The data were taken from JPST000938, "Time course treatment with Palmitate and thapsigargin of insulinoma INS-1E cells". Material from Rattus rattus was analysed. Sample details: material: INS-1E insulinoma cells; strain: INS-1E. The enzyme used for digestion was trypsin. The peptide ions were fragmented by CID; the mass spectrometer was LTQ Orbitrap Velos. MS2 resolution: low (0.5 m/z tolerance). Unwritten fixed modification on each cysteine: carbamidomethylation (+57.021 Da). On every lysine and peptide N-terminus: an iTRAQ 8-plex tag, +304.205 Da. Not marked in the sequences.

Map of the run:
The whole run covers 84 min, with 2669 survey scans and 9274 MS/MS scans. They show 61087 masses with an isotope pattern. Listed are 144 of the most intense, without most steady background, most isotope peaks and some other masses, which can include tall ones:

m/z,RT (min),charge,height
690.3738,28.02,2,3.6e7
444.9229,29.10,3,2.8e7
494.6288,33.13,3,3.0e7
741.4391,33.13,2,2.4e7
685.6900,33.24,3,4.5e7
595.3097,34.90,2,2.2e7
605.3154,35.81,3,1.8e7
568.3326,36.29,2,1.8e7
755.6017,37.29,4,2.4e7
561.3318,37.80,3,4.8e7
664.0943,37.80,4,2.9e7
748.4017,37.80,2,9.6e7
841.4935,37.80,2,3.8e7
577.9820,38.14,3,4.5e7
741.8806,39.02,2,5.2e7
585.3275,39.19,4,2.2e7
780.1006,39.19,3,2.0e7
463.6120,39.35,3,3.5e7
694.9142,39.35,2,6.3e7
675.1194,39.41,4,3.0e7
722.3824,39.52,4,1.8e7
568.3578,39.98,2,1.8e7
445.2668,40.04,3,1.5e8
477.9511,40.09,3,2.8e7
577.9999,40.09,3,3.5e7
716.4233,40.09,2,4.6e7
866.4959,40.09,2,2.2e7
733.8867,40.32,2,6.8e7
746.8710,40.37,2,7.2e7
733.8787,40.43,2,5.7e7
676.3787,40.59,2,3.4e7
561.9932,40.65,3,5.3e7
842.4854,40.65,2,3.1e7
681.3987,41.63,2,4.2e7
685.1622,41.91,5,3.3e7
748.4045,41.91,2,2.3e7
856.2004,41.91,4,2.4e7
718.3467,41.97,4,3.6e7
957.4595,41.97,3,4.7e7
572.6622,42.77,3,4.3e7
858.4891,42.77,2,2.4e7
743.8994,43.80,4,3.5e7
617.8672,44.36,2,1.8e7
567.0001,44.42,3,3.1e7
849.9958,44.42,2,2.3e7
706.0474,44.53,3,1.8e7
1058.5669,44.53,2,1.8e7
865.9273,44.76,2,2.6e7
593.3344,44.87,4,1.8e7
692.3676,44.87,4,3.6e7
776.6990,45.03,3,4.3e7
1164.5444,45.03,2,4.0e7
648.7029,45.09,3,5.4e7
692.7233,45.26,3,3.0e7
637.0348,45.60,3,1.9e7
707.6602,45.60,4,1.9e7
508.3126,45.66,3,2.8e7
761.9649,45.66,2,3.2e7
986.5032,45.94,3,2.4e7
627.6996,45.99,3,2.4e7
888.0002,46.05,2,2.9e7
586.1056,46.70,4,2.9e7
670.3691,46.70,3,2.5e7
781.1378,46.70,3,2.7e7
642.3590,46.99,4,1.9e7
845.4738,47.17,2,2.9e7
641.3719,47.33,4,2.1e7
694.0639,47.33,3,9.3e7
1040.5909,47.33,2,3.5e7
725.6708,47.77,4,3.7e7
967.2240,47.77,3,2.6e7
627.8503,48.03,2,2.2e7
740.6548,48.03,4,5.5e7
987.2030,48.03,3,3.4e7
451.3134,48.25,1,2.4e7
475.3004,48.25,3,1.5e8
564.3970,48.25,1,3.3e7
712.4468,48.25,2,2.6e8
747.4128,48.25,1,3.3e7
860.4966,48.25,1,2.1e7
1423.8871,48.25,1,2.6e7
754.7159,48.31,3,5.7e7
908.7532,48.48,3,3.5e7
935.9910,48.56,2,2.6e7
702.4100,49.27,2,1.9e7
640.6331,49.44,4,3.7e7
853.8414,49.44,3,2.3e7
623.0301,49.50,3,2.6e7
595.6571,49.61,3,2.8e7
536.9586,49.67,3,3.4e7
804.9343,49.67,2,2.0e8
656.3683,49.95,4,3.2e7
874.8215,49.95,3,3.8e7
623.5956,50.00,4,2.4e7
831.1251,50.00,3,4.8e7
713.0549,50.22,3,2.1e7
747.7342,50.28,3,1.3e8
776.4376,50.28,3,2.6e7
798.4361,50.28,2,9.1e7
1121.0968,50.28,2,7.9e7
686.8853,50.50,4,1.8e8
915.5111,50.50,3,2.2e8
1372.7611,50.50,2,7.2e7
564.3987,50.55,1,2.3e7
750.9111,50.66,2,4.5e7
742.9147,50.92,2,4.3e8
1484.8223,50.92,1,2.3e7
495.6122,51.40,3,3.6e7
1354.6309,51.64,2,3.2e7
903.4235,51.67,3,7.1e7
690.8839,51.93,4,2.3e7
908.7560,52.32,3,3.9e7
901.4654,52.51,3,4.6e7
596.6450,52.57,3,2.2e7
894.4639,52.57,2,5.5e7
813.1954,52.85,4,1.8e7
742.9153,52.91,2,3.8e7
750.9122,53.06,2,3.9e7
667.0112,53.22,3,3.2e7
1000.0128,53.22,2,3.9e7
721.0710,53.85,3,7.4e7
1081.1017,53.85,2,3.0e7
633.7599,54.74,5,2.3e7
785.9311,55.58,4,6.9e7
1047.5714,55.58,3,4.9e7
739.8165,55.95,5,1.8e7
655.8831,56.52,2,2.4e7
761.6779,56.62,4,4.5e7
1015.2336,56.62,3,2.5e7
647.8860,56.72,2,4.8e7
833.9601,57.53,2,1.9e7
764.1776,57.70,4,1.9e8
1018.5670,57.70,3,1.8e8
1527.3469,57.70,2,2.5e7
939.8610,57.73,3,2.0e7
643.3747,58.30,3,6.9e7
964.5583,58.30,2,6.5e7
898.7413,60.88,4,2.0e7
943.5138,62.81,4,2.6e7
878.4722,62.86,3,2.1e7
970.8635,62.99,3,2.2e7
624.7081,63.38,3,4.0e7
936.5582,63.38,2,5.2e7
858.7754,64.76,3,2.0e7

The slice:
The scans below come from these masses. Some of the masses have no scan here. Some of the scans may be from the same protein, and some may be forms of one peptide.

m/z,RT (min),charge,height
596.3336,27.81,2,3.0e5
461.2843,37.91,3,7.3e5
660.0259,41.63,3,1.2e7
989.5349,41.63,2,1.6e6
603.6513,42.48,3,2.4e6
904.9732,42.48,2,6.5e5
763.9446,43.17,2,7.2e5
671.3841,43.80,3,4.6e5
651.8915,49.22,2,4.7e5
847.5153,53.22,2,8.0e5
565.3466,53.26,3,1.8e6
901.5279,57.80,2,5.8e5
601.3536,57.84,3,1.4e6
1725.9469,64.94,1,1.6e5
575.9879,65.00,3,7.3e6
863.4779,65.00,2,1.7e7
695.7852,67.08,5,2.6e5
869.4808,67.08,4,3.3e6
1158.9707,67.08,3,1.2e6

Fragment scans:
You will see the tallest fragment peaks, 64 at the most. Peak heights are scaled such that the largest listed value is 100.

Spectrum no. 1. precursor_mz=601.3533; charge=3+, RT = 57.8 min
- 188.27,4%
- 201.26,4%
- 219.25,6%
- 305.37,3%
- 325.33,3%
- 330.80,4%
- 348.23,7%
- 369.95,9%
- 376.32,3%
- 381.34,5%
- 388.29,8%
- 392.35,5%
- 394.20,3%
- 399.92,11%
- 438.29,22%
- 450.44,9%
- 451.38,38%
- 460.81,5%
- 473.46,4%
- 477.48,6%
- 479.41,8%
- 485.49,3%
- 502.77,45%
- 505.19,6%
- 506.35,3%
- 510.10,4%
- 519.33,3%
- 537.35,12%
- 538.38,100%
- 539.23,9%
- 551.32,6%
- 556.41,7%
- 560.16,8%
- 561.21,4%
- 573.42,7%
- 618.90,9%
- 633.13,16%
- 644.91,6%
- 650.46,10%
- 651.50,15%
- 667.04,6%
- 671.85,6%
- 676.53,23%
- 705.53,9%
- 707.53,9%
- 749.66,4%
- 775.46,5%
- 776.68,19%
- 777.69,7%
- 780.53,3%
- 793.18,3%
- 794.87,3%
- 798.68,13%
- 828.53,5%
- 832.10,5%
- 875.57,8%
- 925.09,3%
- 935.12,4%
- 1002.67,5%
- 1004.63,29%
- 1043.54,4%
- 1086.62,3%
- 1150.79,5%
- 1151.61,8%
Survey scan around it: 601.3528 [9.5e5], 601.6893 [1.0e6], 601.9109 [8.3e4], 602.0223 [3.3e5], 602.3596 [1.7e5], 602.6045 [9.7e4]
Likeliest peptide: SIEAAVEFISK, confident, 99%
Source protein: non-specific serine/threonine protein kinase (Lats1, F1M2K4, Rattus norvegicus)
Identified fragments: 451.38 is y1, 538.38 is y2, 651.50 is y3, 798.68 is y4, 399.92 is y4^2, 392.35 is b1, 705.53 is b4, 875.57 is b6, 438.29 is b6^2, 1004.63 is b7, 502.77 is b7^2, 1151.61 is b8, 633.13 is b9^2, 676.53 is b10^2, 780.53 is y4-18, 477.48 is a2, 539.23 is y2 iso1

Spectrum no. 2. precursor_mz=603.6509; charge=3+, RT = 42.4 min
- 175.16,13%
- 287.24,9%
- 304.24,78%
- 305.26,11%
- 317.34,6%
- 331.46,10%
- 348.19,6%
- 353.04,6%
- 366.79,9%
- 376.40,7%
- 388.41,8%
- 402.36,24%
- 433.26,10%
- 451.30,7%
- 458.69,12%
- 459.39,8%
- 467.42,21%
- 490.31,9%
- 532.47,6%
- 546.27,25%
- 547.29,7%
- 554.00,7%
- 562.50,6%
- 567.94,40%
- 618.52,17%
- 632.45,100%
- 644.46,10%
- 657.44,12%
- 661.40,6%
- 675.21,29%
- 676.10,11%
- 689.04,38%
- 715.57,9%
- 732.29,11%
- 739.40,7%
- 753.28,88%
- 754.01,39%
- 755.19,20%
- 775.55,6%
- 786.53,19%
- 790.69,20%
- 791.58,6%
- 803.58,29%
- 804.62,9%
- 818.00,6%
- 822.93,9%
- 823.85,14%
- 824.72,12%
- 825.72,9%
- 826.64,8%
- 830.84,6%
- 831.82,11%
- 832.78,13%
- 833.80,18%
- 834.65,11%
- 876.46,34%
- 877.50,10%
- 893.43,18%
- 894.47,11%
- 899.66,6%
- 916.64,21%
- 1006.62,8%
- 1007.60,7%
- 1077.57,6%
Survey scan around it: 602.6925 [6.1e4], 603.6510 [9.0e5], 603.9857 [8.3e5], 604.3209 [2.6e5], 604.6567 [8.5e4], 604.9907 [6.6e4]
Likeliest peptide: AREAAIW[+31.9898]ELEER, probable, 90%
Source protein: STE20-like serine/threonine-protein kinase (Slk, O08815, Rattus norvegicus)
Identified fragments: 175.16 is y1, 304.24 is y2, 433.26 is y3, 546.27 is y4, 675.21 is y5, 893.43 is y6, 1006.62 is y7, 1077.57 is y8, 376.40 is b1, 532.47 is b2, 661.40 is b3, 331.46 is b3^2, 732.29 is b4, 366.79 is b4^2, 803.58 is b5, 402.36 is b5^2, 916.64 is b6, 458.69 is b6^2, 567.94 is b7^2, 632.45 is b8^2, 689.04 is b9^2, 753.28 is b10^2, 818.00 is b11^2, 287.24 is y2-17, 657.44 is y5-18, 644.46 is b3-17, 786.53 is b5-17, 348.19 is a1, 775.55 is a5, 547.29 is y4 iso1, 676.10 is y5 iso1, 804.62 is b5 iso1, 894.47 is y6 iso1

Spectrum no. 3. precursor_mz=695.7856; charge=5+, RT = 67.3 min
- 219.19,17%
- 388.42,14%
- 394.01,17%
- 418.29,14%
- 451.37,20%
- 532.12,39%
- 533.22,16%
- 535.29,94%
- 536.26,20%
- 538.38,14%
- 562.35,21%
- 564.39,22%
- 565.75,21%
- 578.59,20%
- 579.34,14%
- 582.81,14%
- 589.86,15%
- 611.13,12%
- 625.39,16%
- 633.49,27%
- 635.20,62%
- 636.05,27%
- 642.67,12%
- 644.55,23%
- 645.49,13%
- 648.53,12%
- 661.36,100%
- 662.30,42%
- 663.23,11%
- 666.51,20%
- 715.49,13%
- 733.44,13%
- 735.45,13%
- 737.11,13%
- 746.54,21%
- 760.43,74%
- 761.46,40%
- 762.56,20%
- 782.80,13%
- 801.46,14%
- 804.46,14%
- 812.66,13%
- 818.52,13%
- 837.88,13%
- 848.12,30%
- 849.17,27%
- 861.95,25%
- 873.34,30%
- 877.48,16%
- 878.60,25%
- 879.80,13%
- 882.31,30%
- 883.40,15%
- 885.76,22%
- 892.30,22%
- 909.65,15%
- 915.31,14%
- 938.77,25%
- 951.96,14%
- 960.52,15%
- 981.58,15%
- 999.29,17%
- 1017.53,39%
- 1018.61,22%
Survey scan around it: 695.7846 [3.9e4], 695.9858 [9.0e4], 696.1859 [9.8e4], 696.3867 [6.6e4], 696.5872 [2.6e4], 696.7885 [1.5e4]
Likeliest peptide: TEPTAQQNLALQLAEKLGSLVENNER, confident, 99%
Source protein: Eukaryotic translation initiation factor 3 subunit C (Eif3c, B5DFC8, Rattus norvegicus)
Identified fragments: 418.29 is y3, 532.12 is y4, 661.36 is y5, 760.43 is y6, 873.34 is y7, 960.52 is y8, 1017.53 is y9, 882.31 is y13^2, 938.77 is y14^2, 535.29 is b2, 733.44 is b4, 804.46 is b5, 715.49 is b4-18, 848.12 is b13-18^2, 533.22 is y4 iso1, 536.26 is b2 iso1, 662.30 is y5 iso1, 761.46 is y6 iso1, 1018.61 is y9 iso1

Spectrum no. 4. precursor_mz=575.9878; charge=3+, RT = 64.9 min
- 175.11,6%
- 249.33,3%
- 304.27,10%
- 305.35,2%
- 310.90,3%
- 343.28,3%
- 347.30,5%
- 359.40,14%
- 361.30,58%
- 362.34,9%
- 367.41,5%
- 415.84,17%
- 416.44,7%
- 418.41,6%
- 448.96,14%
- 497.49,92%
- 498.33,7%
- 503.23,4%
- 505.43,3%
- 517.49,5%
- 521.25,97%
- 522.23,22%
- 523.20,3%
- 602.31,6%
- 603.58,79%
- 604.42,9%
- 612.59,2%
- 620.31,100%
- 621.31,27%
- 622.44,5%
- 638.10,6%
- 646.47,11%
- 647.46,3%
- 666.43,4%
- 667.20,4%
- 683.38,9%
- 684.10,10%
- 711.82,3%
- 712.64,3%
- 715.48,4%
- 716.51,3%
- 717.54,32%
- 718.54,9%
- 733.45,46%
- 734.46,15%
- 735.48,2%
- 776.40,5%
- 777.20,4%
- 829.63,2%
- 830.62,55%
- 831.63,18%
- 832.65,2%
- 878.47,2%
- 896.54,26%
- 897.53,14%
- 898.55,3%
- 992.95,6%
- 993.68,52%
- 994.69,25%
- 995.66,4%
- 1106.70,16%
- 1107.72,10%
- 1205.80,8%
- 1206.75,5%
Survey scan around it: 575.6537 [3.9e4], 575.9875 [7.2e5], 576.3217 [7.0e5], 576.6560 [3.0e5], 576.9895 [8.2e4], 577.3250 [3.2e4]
Likeliest peptide: LVEALYLVCGER, confident, 99%
Source protein: Insulin-1 (Ins1, P01322, Rattus norvegicus) (or a close relative)
Identified fragments: 175.11 is y1, 304.27 is y2, 361.30 is y3, 521.25 is y4, 620.31 is y5, 310.90 is y5^2, 733.45 is y6, 367.41 is y6^2, 896.54 is y7, 448.96 is y7^2, 505.43 is y8^2, 418.41 is b1, 517.49 is b2, 646.47 is b3, 717.54 is b4, 830.62 is b5, 415.84 is b5^2, 993.68 is b6, 497.49 is b6^2, 1106.70 is b7, 1205.80 is b8, 603.58 is b8^2, 683.38 is b9^2, 343.28 is y3-18, 503.23 is y4-18, 602.31 is y5-18, 715.48 is y6-18, 878.47 is y7-18, 362.34 is y3 iso1, 522.23 is y4 iso1, 621.31 is y5 iso1, 647.46 is b3 iso1, 718.54 is b4 iso1, 734.46 is y6 iso1, 831.63 is b5 iso1, 897.53 is y7 iso1, 994.69 is b6 iso1, 1107.72 is b7 iso1, 1206.75 is b8 iso1

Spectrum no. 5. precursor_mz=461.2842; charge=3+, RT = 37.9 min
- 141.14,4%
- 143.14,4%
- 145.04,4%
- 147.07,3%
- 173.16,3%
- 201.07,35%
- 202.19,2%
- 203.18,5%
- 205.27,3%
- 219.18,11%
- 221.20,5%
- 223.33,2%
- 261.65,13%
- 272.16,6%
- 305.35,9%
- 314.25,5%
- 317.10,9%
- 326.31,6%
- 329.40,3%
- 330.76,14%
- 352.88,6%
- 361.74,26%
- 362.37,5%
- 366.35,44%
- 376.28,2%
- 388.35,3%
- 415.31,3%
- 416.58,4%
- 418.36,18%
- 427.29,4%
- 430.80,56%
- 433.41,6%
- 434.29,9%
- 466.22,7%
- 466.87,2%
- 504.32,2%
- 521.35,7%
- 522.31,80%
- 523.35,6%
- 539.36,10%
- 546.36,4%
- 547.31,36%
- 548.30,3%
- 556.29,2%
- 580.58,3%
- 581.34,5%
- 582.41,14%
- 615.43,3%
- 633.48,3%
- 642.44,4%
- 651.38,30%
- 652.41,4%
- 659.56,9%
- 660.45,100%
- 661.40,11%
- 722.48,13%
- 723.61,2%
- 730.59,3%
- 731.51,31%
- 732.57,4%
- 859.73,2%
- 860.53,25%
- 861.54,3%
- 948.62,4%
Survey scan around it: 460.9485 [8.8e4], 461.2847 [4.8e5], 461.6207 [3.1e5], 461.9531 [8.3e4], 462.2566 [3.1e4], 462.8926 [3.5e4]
Likeliest peptide: ELIAEAK, possible, 40%; or ELLAEAK, possible, 40%
Source protein: STE20-like serine/threonine-protein kinase (Slk, O08815, Rattus norvegicus) (or a close relative)
Identified fragments for the first candidate: 522.31 is y2, 261.65 is y2^2, 651.38 is y3, 722.48 is y4, 361.74 is y4^2, 418.36 is y5^2, 948.62 is y6, 434.29 is b1, 547.31 is b2, 660.45 is b3, 330.76 is b3^2, 731.51 is b4, 366.35 is b4^2, 860.53 is b5, 430.80 is b5^2, 504.32 is y2-18, 633.48 is y3-18, 642.44 is b3-18, 523.35 is y2 iso1, 548.30 is b2 iso1, 652.41 is y3 iso1, 661.40 is b3 iso1, 723.61 is y4 iso1, 732.57 is b4 iso1, 861.54 is b5 iso1

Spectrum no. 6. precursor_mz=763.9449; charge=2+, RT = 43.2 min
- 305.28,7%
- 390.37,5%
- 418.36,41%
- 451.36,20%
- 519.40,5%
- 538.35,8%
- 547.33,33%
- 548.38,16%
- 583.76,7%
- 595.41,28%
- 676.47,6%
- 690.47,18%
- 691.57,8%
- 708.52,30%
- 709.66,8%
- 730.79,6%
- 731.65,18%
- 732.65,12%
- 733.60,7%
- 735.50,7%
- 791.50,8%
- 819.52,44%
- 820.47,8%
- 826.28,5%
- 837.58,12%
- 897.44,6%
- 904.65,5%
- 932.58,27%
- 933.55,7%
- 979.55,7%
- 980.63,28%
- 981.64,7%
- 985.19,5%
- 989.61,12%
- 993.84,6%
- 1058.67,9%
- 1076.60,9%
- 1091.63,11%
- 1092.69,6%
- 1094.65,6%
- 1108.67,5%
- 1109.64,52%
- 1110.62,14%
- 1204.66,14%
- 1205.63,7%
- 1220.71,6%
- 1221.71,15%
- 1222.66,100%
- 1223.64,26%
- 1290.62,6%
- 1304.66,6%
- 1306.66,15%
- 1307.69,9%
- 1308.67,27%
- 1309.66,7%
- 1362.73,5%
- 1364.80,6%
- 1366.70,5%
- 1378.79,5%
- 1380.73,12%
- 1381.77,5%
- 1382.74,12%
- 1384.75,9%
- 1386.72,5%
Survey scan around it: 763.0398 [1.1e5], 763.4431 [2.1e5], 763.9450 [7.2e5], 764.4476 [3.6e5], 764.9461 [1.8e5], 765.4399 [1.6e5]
Likeliest peptide: none found

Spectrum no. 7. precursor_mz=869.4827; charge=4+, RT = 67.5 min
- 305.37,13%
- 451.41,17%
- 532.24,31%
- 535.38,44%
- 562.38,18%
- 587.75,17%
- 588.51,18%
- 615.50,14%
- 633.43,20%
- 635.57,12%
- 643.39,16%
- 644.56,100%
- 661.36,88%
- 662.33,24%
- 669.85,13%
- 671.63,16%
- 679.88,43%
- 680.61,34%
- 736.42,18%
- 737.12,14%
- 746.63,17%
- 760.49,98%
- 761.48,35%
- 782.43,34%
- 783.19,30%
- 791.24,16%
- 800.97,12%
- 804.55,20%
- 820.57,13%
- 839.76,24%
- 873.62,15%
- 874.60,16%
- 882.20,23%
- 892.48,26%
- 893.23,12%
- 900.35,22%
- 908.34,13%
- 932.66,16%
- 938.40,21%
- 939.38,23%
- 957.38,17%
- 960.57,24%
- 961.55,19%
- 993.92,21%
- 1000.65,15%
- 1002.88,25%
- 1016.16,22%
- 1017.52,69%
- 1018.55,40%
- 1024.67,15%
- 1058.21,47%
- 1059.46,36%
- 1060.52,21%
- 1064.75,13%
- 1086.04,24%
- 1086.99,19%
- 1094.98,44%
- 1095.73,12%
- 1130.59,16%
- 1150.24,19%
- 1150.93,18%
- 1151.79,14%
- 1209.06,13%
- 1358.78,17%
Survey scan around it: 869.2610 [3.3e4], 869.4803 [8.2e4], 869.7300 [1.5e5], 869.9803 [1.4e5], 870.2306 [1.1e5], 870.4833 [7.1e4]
The same neutral mass as scan 3, in a different charge state and at about the same time. Recurring here: scan 3's b2, b5, y4, y5, y6, y8, y9 and y13^2.
Likeliest peptide: TEPTAQQNLALQLAEKLGSLVENNER, confident, 99%
Source protein: Eukaryotic translation initiation factor 3 subunit C (Eif3c, B5DFC8, Rattus norvegicus)
Identified fragments: 532.24 is y4, 661.36 is y5, 760.49 is y6, 960.57 is y8, 1017.52 is y9, 1130.59 is y10, 882.20 is y13^2, 1002.88 is y15^2, 1094.98 is y17^2, 535.38 is b2, 804.55 is b5, 932.66 is b6, 644.56 is b9^2, 1358.78 is b10, 679.88 is b10^2, 892.48 is b14^2, 957.38 is b15^2, 643.39 is y5-18, 662.33 is y5 iso1, 761.48 is y6 iso1, 1018.55 is y9 iso1

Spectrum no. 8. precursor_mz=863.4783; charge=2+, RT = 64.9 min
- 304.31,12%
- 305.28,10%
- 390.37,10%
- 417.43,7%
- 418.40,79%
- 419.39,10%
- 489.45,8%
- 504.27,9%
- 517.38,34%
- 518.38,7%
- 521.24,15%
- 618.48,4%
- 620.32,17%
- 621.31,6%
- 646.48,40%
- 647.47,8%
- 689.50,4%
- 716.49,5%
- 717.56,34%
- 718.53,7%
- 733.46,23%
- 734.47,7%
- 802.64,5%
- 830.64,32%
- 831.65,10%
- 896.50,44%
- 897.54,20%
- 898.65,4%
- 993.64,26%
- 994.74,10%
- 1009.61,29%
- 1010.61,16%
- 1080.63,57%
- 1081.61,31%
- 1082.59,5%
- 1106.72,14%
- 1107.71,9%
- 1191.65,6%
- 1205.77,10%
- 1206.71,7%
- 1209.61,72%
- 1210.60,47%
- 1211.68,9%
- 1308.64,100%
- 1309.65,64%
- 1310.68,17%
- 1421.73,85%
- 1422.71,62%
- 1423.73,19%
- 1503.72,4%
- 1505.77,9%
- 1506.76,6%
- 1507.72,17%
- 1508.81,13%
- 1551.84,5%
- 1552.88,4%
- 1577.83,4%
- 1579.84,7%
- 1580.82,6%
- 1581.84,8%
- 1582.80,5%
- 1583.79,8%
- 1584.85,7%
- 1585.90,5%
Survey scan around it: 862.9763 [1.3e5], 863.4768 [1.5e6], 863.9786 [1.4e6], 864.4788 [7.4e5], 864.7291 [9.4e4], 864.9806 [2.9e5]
The same neutral mass as scan 4, in a different charge state and at about the same time. Shared peaks include scan 4's b6, b7, b8, y2, y4, y5, y6 and y7.
Likeliest peptide: LVEALYLVCGER, confident, 99%
Source protein: Insulin-1 (Ins1, P01322, Rattus norvegicus) (or a close relative)
Identified fragments: 304.31 is y2, 521.24 is y4, 620.32 is y5, 733.46 is y6, 896.50 is y7, 1009.61 is y8, 1080.63 is y9, 1209.61 is y10, 1308.64 is y11, 418.40 is b1, 517.38 is b2, 646.48 is b3, 717.56 is b4, 830.64 is b5, 993.64 is b6, 1106.72 is b7, 1205.77 is b8, 1551.84 is b11, 504.27 is y4-17, 716.49 is y6-17, 1191.65 is y10-18, 390.37 is a1, 489.45 is a2, 618.48 is a3, 689.50 is a4, 802.64 is a5, 419.39 is b1 iso1, 518.38 is b2 iso1, 621.31 is y5 iso1, 647.47 is b3 iso1, 718.53 is b4 iso1, 734.47 is y6 iso1, 831.65 is b5 iso1, 897.54 is y7 iso1, 994.74 is b6 iso1, 1010.61 is y8 iso1, 1081.61 is y9 iso1, 1107.71 is b7 iso1, 1206.71 is b8 iso1, 1210.60 is y10 iso1, 1309.65 is y11 iso1, 1552.88 is b11 iso1

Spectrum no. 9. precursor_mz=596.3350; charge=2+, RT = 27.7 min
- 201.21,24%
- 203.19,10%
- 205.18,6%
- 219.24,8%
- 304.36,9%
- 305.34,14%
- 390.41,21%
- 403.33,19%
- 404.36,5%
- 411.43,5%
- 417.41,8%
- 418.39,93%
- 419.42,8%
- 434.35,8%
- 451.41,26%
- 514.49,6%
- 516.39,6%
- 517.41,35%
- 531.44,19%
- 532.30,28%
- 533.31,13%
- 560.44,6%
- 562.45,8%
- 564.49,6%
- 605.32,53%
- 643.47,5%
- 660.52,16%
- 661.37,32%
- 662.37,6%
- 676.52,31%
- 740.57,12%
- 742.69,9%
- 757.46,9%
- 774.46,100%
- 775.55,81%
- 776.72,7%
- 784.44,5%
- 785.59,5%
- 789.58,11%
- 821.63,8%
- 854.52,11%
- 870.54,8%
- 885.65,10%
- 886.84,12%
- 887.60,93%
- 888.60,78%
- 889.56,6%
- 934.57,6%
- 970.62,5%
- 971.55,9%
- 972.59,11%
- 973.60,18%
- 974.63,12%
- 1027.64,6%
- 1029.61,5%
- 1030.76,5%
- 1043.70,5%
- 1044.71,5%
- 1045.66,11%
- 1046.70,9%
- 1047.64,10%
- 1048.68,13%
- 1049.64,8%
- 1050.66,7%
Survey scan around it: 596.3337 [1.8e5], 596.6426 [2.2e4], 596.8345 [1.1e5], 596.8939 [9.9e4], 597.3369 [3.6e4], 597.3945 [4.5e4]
Likeliest peptide: INELNER, possible, 50%; or LNELNER, unlikely, 10%; or ILEENNR, unlikely, 5%
Source protein: RNA-binding motif protein, X-linked 2 (Rbmx2, B0BN49, Rattus norvegicus), if the peptide is right
Identified fragments for the first candidate: 304.36 is y2, 531.44 is y4, 660.52 is y5, 774.46 is y6, 532.30 is b2, 661.37 is b3, 870.54 is b5-18, 390.41 is a1, 418.39 is b1 or y3, 757.46 is b4-17 or y6-17, 533.31 is b2 iso1, 662.37 is b3 iso1

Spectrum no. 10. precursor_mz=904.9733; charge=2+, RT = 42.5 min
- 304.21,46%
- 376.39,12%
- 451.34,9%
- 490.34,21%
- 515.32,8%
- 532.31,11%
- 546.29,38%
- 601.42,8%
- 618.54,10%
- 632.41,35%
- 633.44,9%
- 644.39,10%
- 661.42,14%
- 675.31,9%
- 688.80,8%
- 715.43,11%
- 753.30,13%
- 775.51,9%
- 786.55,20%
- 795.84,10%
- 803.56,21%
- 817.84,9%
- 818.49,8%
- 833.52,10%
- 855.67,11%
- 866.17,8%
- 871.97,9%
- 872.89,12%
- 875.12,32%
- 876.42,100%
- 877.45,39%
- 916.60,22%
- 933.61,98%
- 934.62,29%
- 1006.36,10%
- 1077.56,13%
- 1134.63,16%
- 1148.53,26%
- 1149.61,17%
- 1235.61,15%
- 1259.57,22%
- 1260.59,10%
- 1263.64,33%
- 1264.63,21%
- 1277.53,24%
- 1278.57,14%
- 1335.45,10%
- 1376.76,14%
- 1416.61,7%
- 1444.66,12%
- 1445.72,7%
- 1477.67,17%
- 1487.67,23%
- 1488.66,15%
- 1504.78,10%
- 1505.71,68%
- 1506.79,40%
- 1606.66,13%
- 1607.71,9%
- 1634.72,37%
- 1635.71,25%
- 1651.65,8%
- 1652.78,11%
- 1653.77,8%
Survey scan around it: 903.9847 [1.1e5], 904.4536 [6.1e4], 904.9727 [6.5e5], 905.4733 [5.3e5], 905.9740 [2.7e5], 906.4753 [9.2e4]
Same neutral mass as scan 2, in a different charge state and at about the same time. The peaks in common include scan 2's b6, b8^2, b9^2, y2, y4, y5, y7 and y8.
Likeliest peptide: AREAAIW[+31.9898]ELEER, probable, 90%
Source protein: STE20-like serine/threonine-protein kinase (Slk, O08815, Rattus norvegicus)
Identified fragments: 304.21 is y2, 546.29 is y4, 675.31 is y5, 1006.36 is y7, 1077.56 is y8, 1148.53 is y9, 1277.53 is y10, 376.39 is b1, 532.31 is b2, 661.42 is b3, 803.56 is b5, 916.60 is b6, 1134.63 is b7, 1263.64 is b8, 632.41 is b8^2, 1376.76 is b9, 688.80 is b9^2, 1505.71 is b10, 1634.72 is b11, 1259.57 is y10-18, 1416.61 is y11-17, 515.32 is b2-17, 644.39 is b3-17, 715.43 is b4-17, 786.55 is b5-17, 1487.67 is b10-18, 775.51 is a5, 1235.61 is a8, 1149.61 is y9 iso1, 1260.59 is y10-18 iso1, 1264.63 is b8 iso1, 1278.57 is y10 iso1, 1488.66 is b10-18 iso1, 1506.79 is b10 iso1, 1635.71 is b11 iso1

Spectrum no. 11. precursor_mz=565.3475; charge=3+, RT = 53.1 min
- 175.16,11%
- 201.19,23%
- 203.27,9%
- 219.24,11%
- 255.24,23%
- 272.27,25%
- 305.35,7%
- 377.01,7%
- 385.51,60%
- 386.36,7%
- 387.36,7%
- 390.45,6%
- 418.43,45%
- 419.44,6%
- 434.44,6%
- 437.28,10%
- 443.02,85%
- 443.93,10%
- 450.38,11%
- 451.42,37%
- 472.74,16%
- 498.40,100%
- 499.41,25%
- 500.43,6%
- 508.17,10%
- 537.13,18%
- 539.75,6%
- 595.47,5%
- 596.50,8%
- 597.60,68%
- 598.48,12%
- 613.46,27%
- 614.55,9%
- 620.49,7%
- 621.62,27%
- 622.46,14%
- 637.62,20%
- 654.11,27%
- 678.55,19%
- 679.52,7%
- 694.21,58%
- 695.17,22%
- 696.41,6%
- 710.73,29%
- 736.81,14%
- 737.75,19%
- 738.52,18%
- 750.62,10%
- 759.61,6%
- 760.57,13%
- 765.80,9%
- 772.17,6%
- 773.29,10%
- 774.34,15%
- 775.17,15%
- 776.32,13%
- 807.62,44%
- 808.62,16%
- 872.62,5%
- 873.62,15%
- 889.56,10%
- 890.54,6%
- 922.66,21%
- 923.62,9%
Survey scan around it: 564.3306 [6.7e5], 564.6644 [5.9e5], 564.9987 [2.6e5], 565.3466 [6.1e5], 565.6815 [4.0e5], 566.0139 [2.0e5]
Likeliest peptide: EAALALAEGLK, probable, 90%
Source protein: Deoxyhypusine hydroxylase (Dohh, Q5PPJ4, Rattus norvegicus)
Identified fragments: 451.42 is y1, 621.62 is y3, 750.62 is y4, 595.47 is y9^2, 760.57 is b5, 873.62 is b6, 437.28 is b6^2, 472.74 is b7^2, 613.46 is b10-18^2

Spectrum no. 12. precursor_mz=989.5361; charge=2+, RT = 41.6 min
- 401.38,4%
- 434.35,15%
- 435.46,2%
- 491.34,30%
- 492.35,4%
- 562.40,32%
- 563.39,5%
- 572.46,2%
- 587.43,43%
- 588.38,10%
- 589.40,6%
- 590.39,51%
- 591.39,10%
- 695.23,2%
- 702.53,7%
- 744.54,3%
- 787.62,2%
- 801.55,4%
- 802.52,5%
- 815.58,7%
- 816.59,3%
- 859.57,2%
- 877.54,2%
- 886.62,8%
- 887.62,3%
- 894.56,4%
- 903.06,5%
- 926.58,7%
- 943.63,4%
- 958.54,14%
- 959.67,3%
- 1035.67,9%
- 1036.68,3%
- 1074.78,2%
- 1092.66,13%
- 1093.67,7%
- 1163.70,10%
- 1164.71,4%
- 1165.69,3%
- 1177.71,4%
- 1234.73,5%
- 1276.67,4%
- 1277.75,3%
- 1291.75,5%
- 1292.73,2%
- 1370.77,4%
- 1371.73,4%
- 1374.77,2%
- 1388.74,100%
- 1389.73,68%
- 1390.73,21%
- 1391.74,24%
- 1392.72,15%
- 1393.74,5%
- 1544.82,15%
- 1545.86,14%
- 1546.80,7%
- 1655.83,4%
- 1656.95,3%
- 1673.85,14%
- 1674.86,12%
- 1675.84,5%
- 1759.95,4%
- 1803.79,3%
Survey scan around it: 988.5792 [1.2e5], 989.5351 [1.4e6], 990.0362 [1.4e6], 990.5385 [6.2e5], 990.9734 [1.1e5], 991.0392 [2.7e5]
Likeliest peptide: EGVPGAAGPHVDGELLR, confident, 99%
Source protein: GRIP1-associated protein 1 (Gripap1, Q9JHZ4, Rattus norvegicus)
Identified fragments: 401.38 is y3, 587.43 is y5, 702.53 is y6, 801.55 is y7, 1035.67 is y9, 1092.66 is y10, 1163.70 is y11, 1234.73 is y12, 1291.75 is y13, 1388.74 is y14, 1544.82 is y16, 434.35 is b1, 491.34 is b2, 590.39 is b3, 744.54 is b5, 815.58 is b6, 886.62 is b7, 943.63 is b8, 1177.71 is b10, 1276.67 is b11, 1391.74 is b12, 1074.78 is y10-18, 1370.77 is y14-18, 1371.73 is y14-17, 572.46 is b3-18, 926.58 is b8-17, 1374.77 is b12-17, 562.40 is a3, 787.62 is a6, 435.46 is b1 iso1, 492.35 is b2 iso1, 588.38 is y5 iso1, 591.39 is b3 iso1, 816.59 is b6 iso1, 887.62 is b7 iso1, 1036.68 is y9 iso1, 1093.67 is y10 iso1, 1164.71 is y11 iso1, 1277.75 is b11 iso1, 1292.73 is y13 iso1, 1389.73 is y14 iso1, 1392.72 is b12 iso1, 1545.86 is y16 iso1

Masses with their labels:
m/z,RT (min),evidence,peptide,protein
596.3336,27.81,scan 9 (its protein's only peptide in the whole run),INELNER (uncertain),"Rbmx2, if the peptide is right (rests on one peptide)"
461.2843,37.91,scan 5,ELIAEAK (I or L uncertain),Slk (or a close relative)
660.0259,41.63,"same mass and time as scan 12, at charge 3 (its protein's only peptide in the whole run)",EGVPGAAGPHVDGELLR,Gripap1 (rests on one peptide)
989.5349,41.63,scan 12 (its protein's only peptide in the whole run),EGVPGAAGPHVDGELLR,Gripap1 (rests on one peptide)
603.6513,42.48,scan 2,AREAAIW[+31.9898]ELEER,Slk
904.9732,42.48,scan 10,AREAAIW[+31.9898]ELEER,Slk
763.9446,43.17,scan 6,unlabelled,-
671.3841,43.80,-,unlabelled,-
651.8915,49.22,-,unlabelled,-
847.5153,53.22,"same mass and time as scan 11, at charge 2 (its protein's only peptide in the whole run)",EAALALAEGLK,Dohh (rests on one peptide)
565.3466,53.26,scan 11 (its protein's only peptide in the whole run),EAALALAEGLK,Dohh (rests on one peptide)
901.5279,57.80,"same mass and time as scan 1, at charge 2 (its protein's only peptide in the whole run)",SIEAAVEFISK,Lats1 (rests on one peptide)
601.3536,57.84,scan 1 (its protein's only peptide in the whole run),SIEAAVEFISK,Lats1 (rests on one peptide)
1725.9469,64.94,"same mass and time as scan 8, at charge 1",LVEALYLVCGER,Ins1 (or a close relative)
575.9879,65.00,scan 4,LVEALYLVCGER,Ins1 (or a close relative)
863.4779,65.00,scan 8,LVEALYLVCGER,Ins1 (or a close relative)
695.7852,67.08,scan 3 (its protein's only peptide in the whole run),TEPTAQQNLALQLAEKLGSLVENNER,Eif3c (rests on one peptide)
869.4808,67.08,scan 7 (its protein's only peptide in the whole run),TEPTAQQNLALQLAEKLGSLVENNER,Eif3c (rests on one peptide)
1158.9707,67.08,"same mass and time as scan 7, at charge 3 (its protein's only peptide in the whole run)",TEPTAQQNLALQLAEKLGSLVENNER,Eif3c (rests on one peptide)

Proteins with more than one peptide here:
- Scans 2, 5 and 10: 2 peptides of STE20-like serine/threonine-protein kinase (Slk, O08815, Rattus norvegicus). These scans cover residues 302-308 and 971-982 of its 1206 residues. 1 of the peptides could also come from a close relative.